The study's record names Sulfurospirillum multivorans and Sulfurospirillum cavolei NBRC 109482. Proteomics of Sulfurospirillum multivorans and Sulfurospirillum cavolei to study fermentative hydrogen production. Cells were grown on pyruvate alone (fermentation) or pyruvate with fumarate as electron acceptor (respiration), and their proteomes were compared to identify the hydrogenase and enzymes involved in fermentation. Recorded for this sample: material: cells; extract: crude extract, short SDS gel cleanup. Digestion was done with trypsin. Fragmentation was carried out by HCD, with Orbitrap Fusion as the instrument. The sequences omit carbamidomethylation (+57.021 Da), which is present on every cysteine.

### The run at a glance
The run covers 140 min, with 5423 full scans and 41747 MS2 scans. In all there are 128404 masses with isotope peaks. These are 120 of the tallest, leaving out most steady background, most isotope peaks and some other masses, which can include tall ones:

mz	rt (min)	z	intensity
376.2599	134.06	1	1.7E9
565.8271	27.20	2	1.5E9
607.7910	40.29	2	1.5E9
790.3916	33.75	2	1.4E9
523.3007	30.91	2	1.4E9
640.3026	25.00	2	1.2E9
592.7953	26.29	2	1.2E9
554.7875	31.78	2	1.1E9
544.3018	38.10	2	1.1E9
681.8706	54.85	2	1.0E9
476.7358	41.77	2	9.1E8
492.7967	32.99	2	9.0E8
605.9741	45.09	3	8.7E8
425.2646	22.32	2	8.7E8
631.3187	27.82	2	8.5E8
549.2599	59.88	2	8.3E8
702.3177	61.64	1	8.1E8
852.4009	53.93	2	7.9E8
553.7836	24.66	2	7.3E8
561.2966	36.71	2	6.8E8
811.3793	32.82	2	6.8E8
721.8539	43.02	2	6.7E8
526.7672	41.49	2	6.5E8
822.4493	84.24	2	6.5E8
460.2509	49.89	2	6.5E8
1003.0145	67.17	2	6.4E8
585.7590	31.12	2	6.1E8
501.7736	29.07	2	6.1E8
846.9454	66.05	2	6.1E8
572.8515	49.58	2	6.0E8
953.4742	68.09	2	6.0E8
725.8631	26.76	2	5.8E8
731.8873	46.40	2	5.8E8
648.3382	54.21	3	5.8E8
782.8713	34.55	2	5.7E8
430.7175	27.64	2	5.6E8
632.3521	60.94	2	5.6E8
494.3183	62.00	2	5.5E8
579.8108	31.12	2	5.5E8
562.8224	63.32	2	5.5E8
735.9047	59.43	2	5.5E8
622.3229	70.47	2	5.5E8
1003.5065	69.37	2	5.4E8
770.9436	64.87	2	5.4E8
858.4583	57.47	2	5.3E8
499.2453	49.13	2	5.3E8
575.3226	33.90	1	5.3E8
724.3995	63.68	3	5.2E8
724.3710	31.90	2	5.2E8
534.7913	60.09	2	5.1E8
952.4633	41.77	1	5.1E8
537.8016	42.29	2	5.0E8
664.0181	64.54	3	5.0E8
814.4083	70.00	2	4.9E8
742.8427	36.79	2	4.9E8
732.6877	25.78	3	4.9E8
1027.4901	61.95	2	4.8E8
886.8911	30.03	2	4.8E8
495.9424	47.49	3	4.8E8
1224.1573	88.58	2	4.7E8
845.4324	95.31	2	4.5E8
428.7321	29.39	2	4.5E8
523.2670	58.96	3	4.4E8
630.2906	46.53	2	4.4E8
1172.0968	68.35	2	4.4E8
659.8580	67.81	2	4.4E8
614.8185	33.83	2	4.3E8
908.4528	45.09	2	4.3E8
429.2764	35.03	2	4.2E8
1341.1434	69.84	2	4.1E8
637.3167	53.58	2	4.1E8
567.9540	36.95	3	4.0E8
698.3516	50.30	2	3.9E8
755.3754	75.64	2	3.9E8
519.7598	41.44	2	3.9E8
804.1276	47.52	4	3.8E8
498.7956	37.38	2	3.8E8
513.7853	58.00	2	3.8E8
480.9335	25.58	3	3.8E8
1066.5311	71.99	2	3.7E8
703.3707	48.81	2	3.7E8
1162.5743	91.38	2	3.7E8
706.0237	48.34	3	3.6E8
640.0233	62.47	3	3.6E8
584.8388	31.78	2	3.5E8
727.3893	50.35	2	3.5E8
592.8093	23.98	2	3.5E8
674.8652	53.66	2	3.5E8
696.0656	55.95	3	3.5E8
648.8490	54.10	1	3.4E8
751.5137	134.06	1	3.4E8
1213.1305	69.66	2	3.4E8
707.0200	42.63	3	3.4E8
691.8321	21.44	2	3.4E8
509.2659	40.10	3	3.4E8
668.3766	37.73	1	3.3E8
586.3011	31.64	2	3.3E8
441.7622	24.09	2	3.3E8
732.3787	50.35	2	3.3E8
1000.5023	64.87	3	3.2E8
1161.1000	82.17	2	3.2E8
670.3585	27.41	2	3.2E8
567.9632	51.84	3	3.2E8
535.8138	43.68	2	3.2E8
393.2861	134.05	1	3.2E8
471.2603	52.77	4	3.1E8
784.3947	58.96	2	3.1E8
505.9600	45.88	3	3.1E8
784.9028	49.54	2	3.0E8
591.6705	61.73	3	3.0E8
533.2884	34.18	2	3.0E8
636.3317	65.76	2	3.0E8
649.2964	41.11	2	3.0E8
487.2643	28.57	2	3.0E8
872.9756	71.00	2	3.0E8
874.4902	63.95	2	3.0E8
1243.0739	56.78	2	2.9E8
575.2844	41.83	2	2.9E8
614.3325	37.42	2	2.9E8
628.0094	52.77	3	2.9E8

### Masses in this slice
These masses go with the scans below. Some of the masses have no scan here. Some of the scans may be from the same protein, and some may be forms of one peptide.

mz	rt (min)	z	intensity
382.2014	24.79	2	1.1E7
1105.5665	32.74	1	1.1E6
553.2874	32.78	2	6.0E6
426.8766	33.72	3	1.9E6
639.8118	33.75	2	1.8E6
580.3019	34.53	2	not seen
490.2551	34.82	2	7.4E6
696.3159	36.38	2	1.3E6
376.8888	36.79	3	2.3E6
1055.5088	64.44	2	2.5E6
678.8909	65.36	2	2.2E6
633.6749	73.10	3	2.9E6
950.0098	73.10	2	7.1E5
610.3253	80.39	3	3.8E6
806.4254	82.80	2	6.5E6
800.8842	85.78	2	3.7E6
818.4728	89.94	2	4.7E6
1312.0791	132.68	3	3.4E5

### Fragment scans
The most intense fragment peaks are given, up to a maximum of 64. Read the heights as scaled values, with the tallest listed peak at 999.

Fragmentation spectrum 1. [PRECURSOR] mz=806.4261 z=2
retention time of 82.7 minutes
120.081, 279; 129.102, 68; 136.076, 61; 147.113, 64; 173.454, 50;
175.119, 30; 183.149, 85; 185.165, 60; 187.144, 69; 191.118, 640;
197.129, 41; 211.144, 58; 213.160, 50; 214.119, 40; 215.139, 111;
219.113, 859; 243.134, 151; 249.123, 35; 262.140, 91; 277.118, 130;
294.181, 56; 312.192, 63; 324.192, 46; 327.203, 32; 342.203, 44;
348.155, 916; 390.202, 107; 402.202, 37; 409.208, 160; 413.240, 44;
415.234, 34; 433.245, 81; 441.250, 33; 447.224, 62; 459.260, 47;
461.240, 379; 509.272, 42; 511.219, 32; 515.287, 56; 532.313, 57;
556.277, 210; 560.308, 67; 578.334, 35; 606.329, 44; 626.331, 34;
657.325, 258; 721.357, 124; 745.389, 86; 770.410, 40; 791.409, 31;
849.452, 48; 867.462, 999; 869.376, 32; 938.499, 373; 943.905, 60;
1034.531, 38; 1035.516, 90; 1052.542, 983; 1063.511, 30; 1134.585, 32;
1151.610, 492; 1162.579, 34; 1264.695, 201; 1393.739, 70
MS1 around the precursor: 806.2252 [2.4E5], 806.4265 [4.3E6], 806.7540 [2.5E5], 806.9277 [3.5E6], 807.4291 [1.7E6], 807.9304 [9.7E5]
Fragment annotation:
  147.11 y1
  262.14 y2
  409.21 y3
  556.28 y4
  657.33 y5
  770.41 y6
  867.46 y7
  938.50 y8
  1052.54 y9
  1151.61 y10
  1264.70 y11
  1393.74 y12
  219.11 b2
  348.16 b3
  461.24 b4
  560.31 b5
  745.39 b7
  129.10 y1-H2O
  849.45 y7-H2O
  1034.53 y9-H2O
  1035.52 y9-NH3
  1134.59 y10-NH3
  191.12 a2
  433.25 a4
  532.31 a5
  183.15 int. PL-CO
  185.17 int. LV-CO
  187.14 int. LT-CO
  197.13 int. LT-H2O
  211.14 int. PL
  213.16 int. LV
  214.12 int. VN
  215.14 int. LT
  243.13 int. EL
  249.12 int. TF
  277.12 int. FE
  294.18 int. PLT-H2O
  312.19 int. PLT
  324.19 int. ELV-H2O
  327.20 int. LVN
  342.20 int. ELV
  390.20 int. FEL
  459.26 int. PLTF
  511.22 int. TFFD
  606.33 int. PLTFF
  721.36 int. PLTFFD
  120.08 imm(F)
Interpretation: AFELVNAPLTFFDK
Estimated probability: 0.99

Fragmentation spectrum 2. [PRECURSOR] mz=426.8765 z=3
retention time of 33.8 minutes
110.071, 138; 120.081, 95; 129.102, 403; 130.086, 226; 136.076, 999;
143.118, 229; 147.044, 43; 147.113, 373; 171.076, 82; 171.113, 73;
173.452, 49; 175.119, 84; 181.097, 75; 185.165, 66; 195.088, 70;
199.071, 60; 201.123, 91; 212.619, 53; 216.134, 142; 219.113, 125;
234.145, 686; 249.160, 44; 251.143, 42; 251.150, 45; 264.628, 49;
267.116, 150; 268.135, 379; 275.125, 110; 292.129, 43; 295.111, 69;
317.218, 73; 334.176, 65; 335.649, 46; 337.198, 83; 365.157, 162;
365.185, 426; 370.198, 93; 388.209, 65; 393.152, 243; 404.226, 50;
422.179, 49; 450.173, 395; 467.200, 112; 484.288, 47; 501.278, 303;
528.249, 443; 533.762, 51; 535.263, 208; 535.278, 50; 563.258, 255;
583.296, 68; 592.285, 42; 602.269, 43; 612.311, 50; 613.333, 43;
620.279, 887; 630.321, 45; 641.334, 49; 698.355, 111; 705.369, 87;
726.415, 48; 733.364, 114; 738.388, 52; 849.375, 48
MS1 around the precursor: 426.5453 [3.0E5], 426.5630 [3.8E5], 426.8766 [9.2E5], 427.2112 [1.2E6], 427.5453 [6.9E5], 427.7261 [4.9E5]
Fragment annotation:
  147.11 y1
  234.15 y2
  365.19 y3
  528.25 y4
  264.63 y4++
  641.33 y5
  698.36 y6
  129.10 y1-H2O
  130.09 y1-NH3
  216.13 y2-H2O
  199.07 b2-H2O
  393.15 b4-H2O
  450.17 b5-H2O
  563.26 b6-H2O
  620.28 b7-H2O
  733.36 b8-H2O
  143.12 int. GI-CO
  171.11 int. GI
  195.09 int. GH
  267.12 int. YM-CO
  295.11 int. YM
  334.18 int. GLY
  110.07 imm(H)
  136.08 imm(Y)
Interpretation: ESGHGIGLYMSK
Estimated probability: 0.99

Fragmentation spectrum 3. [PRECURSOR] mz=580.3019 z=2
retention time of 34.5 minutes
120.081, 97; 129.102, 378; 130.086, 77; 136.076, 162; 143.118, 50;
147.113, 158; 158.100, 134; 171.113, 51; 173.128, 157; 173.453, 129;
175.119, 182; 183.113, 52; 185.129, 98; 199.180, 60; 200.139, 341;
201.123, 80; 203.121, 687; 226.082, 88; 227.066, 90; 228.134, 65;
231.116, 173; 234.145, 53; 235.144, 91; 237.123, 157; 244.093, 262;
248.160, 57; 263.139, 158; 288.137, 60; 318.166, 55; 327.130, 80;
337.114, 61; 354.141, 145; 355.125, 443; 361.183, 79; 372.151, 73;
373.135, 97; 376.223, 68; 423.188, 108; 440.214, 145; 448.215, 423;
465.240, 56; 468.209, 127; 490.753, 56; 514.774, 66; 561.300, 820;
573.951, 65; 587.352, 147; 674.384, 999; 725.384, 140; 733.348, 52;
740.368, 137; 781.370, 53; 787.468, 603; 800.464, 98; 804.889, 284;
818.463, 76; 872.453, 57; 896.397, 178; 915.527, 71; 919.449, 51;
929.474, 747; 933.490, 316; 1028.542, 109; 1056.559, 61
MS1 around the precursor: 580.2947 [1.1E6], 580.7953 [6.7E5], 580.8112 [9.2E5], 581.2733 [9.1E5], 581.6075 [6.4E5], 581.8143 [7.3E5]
Fragment annotation: nothing assigned
Interpretation: unknown
Some peaks fit a peptide that may have been co-isolated: MVGFSESFKK, 2+, precursor 580.29. Ions: y1 147.11, b2 231.12, b3 288.14, y6 725.38, y7 872.45, y8 929.47, y9 1028.54

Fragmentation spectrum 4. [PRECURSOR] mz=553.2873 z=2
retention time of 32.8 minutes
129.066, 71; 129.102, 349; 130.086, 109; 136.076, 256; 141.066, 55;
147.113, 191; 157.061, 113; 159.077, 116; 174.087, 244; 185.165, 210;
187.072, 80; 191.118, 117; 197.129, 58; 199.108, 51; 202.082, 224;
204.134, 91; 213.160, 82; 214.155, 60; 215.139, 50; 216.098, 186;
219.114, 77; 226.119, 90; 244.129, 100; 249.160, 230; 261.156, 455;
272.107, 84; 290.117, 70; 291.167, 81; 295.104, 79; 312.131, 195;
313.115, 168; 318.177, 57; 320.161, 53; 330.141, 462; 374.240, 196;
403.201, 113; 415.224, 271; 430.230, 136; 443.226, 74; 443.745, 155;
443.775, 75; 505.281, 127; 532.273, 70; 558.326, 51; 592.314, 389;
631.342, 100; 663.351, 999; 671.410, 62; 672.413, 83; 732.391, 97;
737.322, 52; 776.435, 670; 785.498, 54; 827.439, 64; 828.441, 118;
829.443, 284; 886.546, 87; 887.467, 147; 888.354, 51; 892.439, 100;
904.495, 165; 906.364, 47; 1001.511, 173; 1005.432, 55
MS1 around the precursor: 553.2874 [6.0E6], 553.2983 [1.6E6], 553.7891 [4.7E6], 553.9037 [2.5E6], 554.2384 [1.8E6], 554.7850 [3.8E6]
Fragment annotation:
  147.11 y1
  261.16 y2
  374.24 y3
  505.28 y4
  592.31 y5
  663.35 y6
  776.44 y7
  904.50 y8
  202.08 b2
  330.14 b3
  443.23 b4
  129.10 y1-H2O
  130.09 y1-NH3
  244.13 y2-NH3
  887.47 y8-NH3
  443.75 y8-H2O++
  312.13 b3-H2O
  313.12 b3-NH3
  174.09 a2
  141.07 int. AS-H2O
  159.08 int. AS
  216.10 int. SQ
  272.11 int. ASM-H2O
  290.12 int. ASM
  403.20 int. IASM
Interpretation: NSQIASMINK
Estimated probability: 0.99

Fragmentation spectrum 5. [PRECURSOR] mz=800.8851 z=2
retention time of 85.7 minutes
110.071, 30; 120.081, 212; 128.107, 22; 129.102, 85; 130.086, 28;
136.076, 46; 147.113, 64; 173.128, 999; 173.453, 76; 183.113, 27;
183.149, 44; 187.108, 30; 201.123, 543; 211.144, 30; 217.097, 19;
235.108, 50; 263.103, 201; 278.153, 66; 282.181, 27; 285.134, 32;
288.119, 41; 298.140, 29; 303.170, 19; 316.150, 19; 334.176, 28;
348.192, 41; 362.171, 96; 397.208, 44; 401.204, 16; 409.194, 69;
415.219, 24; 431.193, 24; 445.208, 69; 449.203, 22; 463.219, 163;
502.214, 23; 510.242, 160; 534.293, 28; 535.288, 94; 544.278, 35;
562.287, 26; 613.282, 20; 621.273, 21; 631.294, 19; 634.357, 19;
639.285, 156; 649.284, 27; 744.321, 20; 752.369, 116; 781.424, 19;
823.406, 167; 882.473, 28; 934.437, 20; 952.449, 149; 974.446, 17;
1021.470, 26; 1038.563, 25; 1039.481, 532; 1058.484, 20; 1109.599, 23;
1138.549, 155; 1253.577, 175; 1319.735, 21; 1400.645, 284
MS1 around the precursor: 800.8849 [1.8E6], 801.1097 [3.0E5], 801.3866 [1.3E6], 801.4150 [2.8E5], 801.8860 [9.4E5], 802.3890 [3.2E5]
Fragment annotation:
  147.11 y1
  278.15 y2
  409.19 y3
  510.24 y4
  639.29 y5
  752.37 y6
  823.41 y7
  952.45 y8
  1039.48 y9
  1138.55 y10
  1253.58 y11
  1400.65 y12
  201.12 b2
  348.19 b3
  463.22 b4
  562.29 b5
  129.10 y1-H2O
  130.09 y1-NH3
  621.27 y5-H2O
  934.44 y8-H2O
  1021.47 y9-H2O
  183.11 b2-H2O
  445.21 b4-H2O
  544.28 b5-H2O
  173.13 a2
  534.29 a5
  187.11 int. VS
  235.11 int. FD-CO
  263.10 int. FD
  288.12 int. SEA
  298.14 int. VSE-H2O
  316.15 int. VSE
  362.17 int. VFD
  401.20 int. SEAI
  415.22 int. AIET
  449.20 int. FDVS
  120.08 imm(F)
Interpretation: TVFDVSEAIETMMK
Estimated probability: 0.99

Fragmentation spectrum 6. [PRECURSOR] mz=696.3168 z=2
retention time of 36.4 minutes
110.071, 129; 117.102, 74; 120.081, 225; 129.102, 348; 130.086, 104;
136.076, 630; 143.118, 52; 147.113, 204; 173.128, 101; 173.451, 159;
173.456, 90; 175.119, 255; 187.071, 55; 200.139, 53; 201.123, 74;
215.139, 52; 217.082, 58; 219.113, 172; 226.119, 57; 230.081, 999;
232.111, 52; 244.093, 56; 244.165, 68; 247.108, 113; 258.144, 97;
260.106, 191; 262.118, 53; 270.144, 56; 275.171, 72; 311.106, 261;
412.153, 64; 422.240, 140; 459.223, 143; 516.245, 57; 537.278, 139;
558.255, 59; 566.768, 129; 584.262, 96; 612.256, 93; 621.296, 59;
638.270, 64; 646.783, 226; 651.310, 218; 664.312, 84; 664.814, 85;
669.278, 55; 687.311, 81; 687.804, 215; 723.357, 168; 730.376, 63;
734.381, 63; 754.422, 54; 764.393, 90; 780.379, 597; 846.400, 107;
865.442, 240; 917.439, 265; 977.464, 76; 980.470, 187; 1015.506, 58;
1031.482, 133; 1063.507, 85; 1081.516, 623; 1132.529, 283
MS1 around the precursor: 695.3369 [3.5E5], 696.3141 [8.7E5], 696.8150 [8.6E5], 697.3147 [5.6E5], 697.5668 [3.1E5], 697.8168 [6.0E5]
Fragment annotation:
  147.11 y1
  275.17 y2
  422.24 y3
  651.31 y5
  764.39 y6
  865.44 y7
  980.47 y8
  1081.52 y9
  311.11 b2
  412.15 b3
  129.10 y1-H2O
  130.09 y1-NH3
  258.14 y2-NH3
  1063.51 y9-H2O
  247.11 b2-CH4SO
  664.31 precursor-CH4SO++
  687.31 precursor-H2O++
  687.80 precursor-NH3++
  120.08 imm(F)
  136.08 imm(Y)
  664.81 precursor-CH4SO++ isotope
Interpretation: YM(ox)TDTINDFQK
Estimated probability: 0.90

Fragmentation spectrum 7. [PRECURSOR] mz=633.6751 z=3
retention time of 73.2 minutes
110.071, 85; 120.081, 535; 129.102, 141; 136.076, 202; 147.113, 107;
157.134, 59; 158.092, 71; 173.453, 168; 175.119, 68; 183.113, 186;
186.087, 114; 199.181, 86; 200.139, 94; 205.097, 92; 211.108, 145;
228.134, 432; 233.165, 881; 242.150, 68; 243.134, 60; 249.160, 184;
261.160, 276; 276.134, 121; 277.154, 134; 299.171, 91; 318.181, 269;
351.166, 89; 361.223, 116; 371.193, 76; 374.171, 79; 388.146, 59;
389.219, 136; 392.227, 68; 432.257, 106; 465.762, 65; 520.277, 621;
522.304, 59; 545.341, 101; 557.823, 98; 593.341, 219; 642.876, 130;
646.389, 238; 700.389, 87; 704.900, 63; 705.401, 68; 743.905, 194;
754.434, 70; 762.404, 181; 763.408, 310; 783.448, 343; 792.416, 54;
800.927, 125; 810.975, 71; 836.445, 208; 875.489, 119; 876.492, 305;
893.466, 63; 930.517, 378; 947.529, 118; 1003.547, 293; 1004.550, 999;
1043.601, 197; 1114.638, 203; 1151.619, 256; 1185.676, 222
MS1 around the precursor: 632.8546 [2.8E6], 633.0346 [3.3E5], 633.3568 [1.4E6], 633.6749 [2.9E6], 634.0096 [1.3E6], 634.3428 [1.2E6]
Fragment annotation:
  175.12 y1
  432.26 y4
  545.34 y5
  646.39 y6
  783.45 y7
  392.23 y7++
  930.52 y8
  465.76 y8++
  1043.60 y9
  522.30 y9++
  1114.64 y10
  557.82 y10++
  1185.68 y11
  593.34 y11++
  642.88 y12++
  700.39 y13++
  743.91 y14++
  800.93 y15++
  836.45 y16++
  893.47 y17++
  228.13 b2
  299.17 b3
  158.09 y1-NH3
  792.42 y15-NH3++
  211.11 b2-NH3
  200.14 a2
  242.15 int. VAA
  388.15 int. ANSD
  110.07 imm(H)
  120.08 imm(F)
Interpretation: LNANSDVAALFHTLGVTR
Estimated probability: 0.99
Probable co-eluting peptide: IFGAIELPFEK, 2+, precursor 632.35. Ions: y1 147.11, b2 261.16, b3 318.18, b4 389.22, y4 520.28, y6 762.40, y7 875.49, y9 1003.55

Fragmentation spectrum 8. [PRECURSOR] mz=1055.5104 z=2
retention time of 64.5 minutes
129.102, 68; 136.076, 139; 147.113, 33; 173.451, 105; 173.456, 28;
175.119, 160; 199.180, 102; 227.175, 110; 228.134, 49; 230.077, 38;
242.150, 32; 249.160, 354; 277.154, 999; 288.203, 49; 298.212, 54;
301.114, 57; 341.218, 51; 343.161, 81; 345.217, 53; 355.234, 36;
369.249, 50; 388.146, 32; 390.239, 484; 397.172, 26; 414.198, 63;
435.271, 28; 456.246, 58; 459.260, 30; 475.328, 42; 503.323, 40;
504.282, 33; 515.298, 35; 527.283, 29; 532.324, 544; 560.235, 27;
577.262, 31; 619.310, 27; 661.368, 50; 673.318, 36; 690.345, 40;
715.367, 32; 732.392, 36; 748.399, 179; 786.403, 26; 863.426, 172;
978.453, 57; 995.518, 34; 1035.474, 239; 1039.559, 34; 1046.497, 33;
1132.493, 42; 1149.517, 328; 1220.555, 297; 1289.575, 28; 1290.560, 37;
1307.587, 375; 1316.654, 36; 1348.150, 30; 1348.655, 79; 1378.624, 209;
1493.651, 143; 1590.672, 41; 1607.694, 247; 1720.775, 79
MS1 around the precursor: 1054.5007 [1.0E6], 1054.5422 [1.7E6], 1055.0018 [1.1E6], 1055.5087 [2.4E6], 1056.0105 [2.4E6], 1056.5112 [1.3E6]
Fragment annotation:
  175.12 y1
  288.20 y2
  435.27 y3
  532.32 y4
  661.37 y5
  748.40 y6
  863.43 y7
  978.45 y8
  1035.47 y9
  1149.52 y10
  1220.56 y11
  1307.59 y12
  1378.62 y13
  1493.65 y14
  1607.69 y15
  1720.78 y16
  277.15 b2
  390.24 b3
  503.32 b4
  732.39 b6
  515.30 y4-NH3
  1132.49 y10-NH3
  1289.58 y12-H2O
  1290.56 y12-NH3
  1590.67 y15-NH3
  715.37 b6-NH3
  786.40 b7-NH3
  249.16 a2
  475.33 a4
  1046.50 precursor-H2O++
  199.18 int. II-CO
  227.18 int. II
  228.13 int. IN
  230.08 int. ND
  301.11 int. NDA
  341.22 int. IIN
  343.16 int. IND
  388.15 int. NDAS
  414.20 int. INDA
  456.25 int. IIND
  504.28 int. YIIN
  136.08 imm(Y)
Interpretation: LYIINDASANGDDSEPFIR
Estimated probability: 0.99

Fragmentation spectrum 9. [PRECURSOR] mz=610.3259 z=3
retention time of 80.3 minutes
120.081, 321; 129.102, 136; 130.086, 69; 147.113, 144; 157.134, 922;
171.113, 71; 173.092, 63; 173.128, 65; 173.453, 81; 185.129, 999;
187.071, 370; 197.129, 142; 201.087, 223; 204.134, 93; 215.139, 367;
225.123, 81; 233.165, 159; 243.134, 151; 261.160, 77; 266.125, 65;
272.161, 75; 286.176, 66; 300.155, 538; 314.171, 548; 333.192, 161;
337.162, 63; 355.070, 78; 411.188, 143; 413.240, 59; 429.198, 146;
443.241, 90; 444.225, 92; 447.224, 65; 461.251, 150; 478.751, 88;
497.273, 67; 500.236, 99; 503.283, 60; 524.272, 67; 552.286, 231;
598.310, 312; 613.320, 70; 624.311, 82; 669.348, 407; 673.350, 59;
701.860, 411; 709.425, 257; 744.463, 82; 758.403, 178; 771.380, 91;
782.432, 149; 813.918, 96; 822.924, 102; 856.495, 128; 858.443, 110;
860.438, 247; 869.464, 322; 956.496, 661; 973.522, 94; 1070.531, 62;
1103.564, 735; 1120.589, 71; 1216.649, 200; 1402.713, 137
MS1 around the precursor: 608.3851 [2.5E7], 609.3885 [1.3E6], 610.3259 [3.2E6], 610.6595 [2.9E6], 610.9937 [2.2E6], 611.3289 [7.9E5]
Fragment annotation:
  147.11 y1
  333.19 y2
  461.25 y3
  598.31 y4
  669.35 y5
  782.43 y6
  869.46 y7
  956.50 y8
  478.75 y8++
  1103.56 y9
  552.29 y9++
  1216.65 y10
  673.35 y11++
  1402.71 y12
  701.86 y12++
  758.40 y13++
  822.92 y14++
  858.44 y15++
  185.13 b2
  314.17 b3
  613.32 b6
  129.10 y1-H2O
  130.09 y1-NH3
  443.24 y3-H2O
  444.23 y3-NH3
  813.92 y14-H2O++
  157.13 a2
  286.18 a3
  171.11 int. IG
  173.09 int. AE-CO
  187.07 int. GE
  201.09 int. AE
  215.14 int. EI-CO
  225.12 int. EI-H2O
  233.17 int. IF-CO
  243.13 int. EI
  261.16 int. IF
  266.13 int. HQ
  272.16 int. SIA
  300.16 int. EIG
  337.16 int. AHQ
  413.24 int. IGEI
  429.20 int. EIGE
  447.22 int. GEIF
  120.08 imm(F)
Interpretation: LAEIGEIFSSIAHQWK
Estimated probability: 0.99

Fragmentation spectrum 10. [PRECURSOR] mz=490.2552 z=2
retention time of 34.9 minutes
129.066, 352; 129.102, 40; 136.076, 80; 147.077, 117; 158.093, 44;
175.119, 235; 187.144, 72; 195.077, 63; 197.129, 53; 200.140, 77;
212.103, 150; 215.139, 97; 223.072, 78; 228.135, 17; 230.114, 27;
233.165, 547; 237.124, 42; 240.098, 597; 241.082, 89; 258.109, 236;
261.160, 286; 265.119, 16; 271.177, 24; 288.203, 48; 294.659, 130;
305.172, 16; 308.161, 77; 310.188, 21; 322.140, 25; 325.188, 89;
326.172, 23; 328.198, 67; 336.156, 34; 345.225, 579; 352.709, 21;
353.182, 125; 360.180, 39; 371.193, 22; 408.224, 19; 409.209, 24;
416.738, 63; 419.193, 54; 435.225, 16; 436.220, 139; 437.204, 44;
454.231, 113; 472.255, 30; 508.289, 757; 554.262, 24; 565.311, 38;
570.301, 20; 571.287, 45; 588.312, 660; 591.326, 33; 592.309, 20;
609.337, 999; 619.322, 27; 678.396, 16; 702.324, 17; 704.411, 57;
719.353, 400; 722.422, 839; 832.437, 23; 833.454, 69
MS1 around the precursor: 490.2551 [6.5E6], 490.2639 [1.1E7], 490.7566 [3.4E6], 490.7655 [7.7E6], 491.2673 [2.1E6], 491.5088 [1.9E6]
Fragment annotation:
  175.12 y1
  588.31 y5
  294.66 y5++
  719.35 y6
  360.18 y6++
  832.44 y7
  261.16 b2
  158.09 y1-NH3
  570.30 y5-H2O
  571.29 y5-NH3
  702.32 y6-NH3
  233.17 a2
Interpretation: FIMPSTQR
Estimated probability: 0.98
Probable co-eluting peptide: EQLTYGLR, 2+, precursor 490.26. Ions: b2 258.11, y2 288.20, y3 345.23, b3 371.19, y4 508.29, y5 609.34, y6 722.42

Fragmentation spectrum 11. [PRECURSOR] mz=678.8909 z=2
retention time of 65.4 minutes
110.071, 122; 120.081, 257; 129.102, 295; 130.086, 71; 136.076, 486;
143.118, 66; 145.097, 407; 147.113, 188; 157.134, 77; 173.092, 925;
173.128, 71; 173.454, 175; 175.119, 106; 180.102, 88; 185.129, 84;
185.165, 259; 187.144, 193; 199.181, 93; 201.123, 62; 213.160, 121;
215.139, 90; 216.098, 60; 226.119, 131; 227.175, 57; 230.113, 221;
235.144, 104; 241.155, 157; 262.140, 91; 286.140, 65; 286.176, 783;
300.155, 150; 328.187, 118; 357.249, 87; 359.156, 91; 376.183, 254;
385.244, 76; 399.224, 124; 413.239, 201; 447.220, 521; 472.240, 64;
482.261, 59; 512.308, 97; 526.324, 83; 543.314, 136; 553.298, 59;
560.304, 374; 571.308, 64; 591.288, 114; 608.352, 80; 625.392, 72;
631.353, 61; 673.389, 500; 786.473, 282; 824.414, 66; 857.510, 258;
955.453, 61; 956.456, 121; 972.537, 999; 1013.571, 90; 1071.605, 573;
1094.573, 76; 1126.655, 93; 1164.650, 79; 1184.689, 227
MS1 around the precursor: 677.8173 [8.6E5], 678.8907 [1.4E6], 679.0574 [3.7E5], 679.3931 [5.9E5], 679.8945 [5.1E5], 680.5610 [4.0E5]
Fragment annotation:
  147.11 y1
  262.14 y2
  376.18 y3
  447.22 y4
  560.30 y5
  673.39 y6
  786.47 y7
  857.51 y8
  972.54 y9
  1071.61 y10
  1184.69 y11
  173.09 b2
  286.18 b3
  385.24 b4
  571.31 b6
  129.10 y1-H2O
  130.09 y1-NH3
  359.16 y3-NH3
  482.26 b5-H2O
  553.30 b6-H2O
  145.10 a2
  357.25 a4
  543.31 a6
  157.13 int. AL-CO
  185.13 int. AL
  185.17 int. LV-CO
  199.18 int. IL-CO
  213.16 int. LV
  227.18 int. IL
  286.14 int. VDA
  300.16 int. DAI
  328.19 int. LVD
  399.22 int. ALVD
  413.24 int. DAIL
Interpretation: TALVDAILIANDK
Estimated probability: 0.99

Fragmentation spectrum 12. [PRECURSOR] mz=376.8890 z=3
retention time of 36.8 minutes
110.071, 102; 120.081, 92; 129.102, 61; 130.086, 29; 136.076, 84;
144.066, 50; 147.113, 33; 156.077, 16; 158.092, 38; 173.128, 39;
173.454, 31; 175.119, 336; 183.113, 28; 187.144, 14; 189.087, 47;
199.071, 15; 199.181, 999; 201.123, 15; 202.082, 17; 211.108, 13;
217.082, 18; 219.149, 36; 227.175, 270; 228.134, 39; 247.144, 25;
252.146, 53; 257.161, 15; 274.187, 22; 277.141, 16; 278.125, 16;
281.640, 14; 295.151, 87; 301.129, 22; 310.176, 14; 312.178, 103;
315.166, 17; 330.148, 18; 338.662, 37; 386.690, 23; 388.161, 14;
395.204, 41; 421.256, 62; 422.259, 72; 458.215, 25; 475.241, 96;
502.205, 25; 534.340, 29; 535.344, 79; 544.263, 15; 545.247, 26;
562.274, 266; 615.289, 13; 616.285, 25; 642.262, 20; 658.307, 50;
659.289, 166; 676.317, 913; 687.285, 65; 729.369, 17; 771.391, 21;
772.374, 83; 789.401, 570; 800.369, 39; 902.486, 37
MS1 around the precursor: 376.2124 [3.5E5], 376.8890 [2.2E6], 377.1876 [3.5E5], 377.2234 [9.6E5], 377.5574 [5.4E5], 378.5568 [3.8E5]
Fragment annotation:
  175.12 y1
  312.18 y2
  475.24 y3
  562.27 y4
  281.64 y4++
  676.32 y5
  338.66 y5++
  789.40 y6
  395.20 y6++
  902.49 y7
  227.18 b2
  158.09 y1-NH3
  295.15 y2-NH3
  458.22 y3-NH3
  544.26 y4-H2O
  545.25 y4-NH3
  658.31 y5-H2O
  659.29 y5-NH3
  330.15 y5-NH3++
  771.39 y6-H2O
  772.37 y6-NH3
  386.69 y6-NH3++
  199.18 a2
  202.08 int. NS
  228.13 int. IN
  301.13 int. YH
  315.17 int. INS
  388.16 int. SYH
  502.21 int. NSYH
  110.07 imm(H)
  136.08 imm(Y)
Interpretation: ILIINSYHR
Estimated probability: 0.99

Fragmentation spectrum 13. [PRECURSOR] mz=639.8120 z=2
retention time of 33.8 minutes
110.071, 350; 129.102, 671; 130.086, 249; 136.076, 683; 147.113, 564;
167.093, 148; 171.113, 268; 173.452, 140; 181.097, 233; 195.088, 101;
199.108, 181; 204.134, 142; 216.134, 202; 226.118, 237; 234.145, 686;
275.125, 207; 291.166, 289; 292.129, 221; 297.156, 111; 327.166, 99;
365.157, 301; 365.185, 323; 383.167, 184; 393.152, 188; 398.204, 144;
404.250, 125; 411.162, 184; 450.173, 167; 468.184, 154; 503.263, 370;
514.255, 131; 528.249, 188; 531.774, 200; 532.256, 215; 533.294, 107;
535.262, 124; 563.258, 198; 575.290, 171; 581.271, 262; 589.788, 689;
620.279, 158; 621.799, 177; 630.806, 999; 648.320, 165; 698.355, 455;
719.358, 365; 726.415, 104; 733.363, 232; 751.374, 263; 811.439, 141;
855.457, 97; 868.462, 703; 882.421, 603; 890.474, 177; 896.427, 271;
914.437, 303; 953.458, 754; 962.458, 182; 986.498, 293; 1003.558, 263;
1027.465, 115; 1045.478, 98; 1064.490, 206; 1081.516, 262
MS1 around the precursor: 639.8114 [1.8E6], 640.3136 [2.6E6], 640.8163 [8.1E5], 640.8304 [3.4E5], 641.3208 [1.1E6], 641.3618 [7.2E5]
The same neutral mass as scan 2, in a different charge state and at about the same time. Shared peaks include that scan's y1, y2, y3, y4 and y6.
Fragment annotation:
  147.11 y1
  234.15 y2
  365.19 y3
  528.25 y4
  698.36 y6
  811.44 y7
  868.46 y8
  503.26 y9++
  531.77 y10++
  575.29 y11++
  411.16 b4
  468.18 b5
  581.27 b6
  751.37 b8
  914.44 b9
  1045.48 b10
  129.10 y1-H2O
  130.09 y1-NH3
  216.13 y2-H2O
  393.15 b4-H2O
  450.17 b5-H2O
  563.26 b6-H2O
  620.28 b7-H2O
  733.36 b8-H2O
  896.43 b9-H2O
  1027.47 b10-H2O
  383.17 a4
  630.81 precursor-H2O++
  167.09 int. GH-CO
  171.11 int. GI
  195.09 int. GH
  110.07 imm(H)
  136.08 imm(Y)
Interpretation: ESGHGIGLYMSK
Estimated probability: 0.99

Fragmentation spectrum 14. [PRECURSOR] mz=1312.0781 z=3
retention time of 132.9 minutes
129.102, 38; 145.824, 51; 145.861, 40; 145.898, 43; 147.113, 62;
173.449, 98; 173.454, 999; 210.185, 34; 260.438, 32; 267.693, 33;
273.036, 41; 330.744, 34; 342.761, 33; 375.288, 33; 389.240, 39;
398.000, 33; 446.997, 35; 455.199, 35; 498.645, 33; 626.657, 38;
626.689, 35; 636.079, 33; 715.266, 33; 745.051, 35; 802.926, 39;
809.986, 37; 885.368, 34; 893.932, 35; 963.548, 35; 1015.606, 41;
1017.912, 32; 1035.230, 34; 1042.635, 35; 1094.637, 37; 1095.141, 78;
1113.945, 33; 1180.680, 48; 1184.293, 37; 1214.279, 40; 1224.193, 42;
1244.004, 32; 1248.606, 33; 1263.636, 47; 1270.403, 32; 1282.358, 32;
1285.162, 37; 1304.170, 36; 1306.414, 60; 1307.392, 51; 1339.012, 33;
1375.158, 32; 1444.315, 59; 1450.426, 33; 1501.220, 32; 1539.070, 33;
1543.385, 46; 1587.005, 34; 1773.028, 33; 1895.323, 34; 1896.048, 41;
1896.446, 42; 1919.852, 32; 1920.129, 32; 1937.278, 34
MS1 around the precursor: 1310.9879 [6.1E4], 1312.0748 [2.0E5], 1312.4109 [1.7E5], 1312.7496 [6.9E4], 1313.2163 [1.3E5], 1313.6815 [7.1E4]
Fragment annotation: nothing assigned
Interpretation: no reliable match

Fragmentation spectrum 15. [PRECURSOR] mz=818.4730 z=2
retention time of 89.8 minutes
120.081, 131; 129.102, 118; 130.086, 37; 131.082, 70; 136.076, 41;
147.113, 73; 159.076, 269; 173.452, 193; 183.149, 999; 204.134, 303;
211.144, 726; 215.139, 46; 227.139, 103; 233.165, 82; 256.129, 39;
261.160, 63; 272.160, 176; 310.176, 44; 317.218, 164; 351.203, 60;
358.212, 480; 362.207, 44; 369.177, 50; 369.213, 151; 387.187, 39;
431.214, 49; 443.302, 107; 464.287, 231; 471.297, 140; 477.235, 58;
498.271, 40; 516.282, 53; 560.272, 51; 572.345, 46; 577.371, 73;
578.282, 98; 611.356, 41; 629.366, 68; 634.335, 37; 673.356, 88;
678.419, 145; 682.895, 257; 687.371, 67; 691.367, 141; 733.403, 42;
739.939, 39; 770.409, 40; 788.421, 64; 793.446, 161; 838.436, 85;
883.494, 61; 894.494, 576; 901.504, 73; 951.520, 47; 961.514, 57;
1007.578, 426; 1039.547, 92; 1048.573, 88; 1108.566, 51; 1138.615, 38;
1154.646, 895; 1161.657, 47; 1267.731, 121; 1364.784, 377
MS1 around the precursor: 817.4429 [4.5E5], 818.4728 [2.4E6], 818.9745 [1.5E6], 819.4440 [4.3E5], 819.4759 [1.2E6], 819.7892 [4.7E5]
Fragment annotation:
  147.11 y1
  204.13 y2
  317.22 y3
  464.29 y4
  577.37 y5
  678.42 y6
  793.45 y7
  894.49 y8
  1007.58 y9
  1154.65 y10
  1267.73 y11
  1364.78 y12
  682.90 y12++
  159.08 b2
  272.16 b3
  369.21 b4
  629.37 b6
  129.10 y1-H2O
  130.09 y1-NH3
  351.20 b4-H2O
  611.36 b6-H2O
  131.08 a2
  183.15 int. LP-CO
  211.14 int. LP
  215.14 int. IT
  233.17 int. IF-CO
  261.16 int. IF
  358.21 int. PIF
  362.21 int. FIT
  431.21 int. ITDT
  471.30 int. LPIF
  477.24 int. FITD
  572.35 int. PIFIT
  687.37 int. PIFITD
  120.08 imm(F)
Interpretation: SALPIFITDTLFIGK
Estimated probability: 0.99
Probable co-eluting peptide: VQVEHTITEAITGIDIVQSMIR, 3+, precursor 818.44. Ions: y5 634.34, y6 733.40, y8 961.51, b10 1108.57

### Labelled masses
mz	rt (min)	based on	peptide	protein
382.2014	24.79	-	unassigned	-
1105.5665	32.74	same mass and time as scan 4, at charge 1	NSQIASMINK	histidine kinase (A0AA86DZ73)
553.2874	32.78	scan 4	NSQIASMINK	histidine kinase (A0AA86DZ73)
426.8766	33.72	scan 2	ESGHGIGLYMSK	histidine kinase (A0AA86DZ73)
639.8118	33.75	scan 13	ESGHGIGLYMSK	histidine kinase (A0AA86DZ73)
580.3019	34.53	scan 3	unassigned	-
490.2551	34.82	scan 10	FIMPSTQR	histidine kinase (A0AA86DZ73)
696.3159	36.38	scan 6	YM(ox)TDTINDFQK	histidine kinase (A0AA86DZ73)
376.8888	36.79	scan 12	ILIINSYHR	histidine kinase (A0AA86DZ73)
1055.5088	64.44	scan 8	LYIINDASANGDDSEPFIR	histidine kinase (A0AA86DZ73)
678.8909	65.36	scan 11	TALVDAILIANDK	folP
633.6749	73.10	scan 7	LNANSDVAALFHTLGVTR	folP
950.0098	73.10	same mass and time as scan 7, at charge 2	LNANSDVAALFHTLGVTR	folP
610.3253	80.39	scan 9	LAEIGEIFSSIAHQWK	histidine kinase (A0AA86DZ73)
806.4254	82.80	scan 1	AFELVNAPLTFFDK	histidine kinase (A0AA86DZ73)
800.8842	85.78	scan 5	TVFDVSEAIETMMK	histidine kinase (A0AA86DZ73)
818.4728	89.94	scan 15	SALPIFITDTLFIGK	histidine kinase (A0AA86DZ73)
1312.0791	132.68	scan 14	unassigned	-

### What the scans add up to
- Scans 1, 2, 4, 5, 6, 8, 9, 10, 12, 13 and 15: 10 peptides of histidine kinase (SMUL_2820, A0AA86DZ73). These scans cover residues 44-52, 183-201, 253-277, 339-352, 408-423, 461-493 and 593-604 of its 634 residues.
- Scans 7 and 11: 2 peptides of dihydropteroate synthase (folP, A0AA86APH0). These scans cover residues 6-23 and 73-85 of its 381 residues.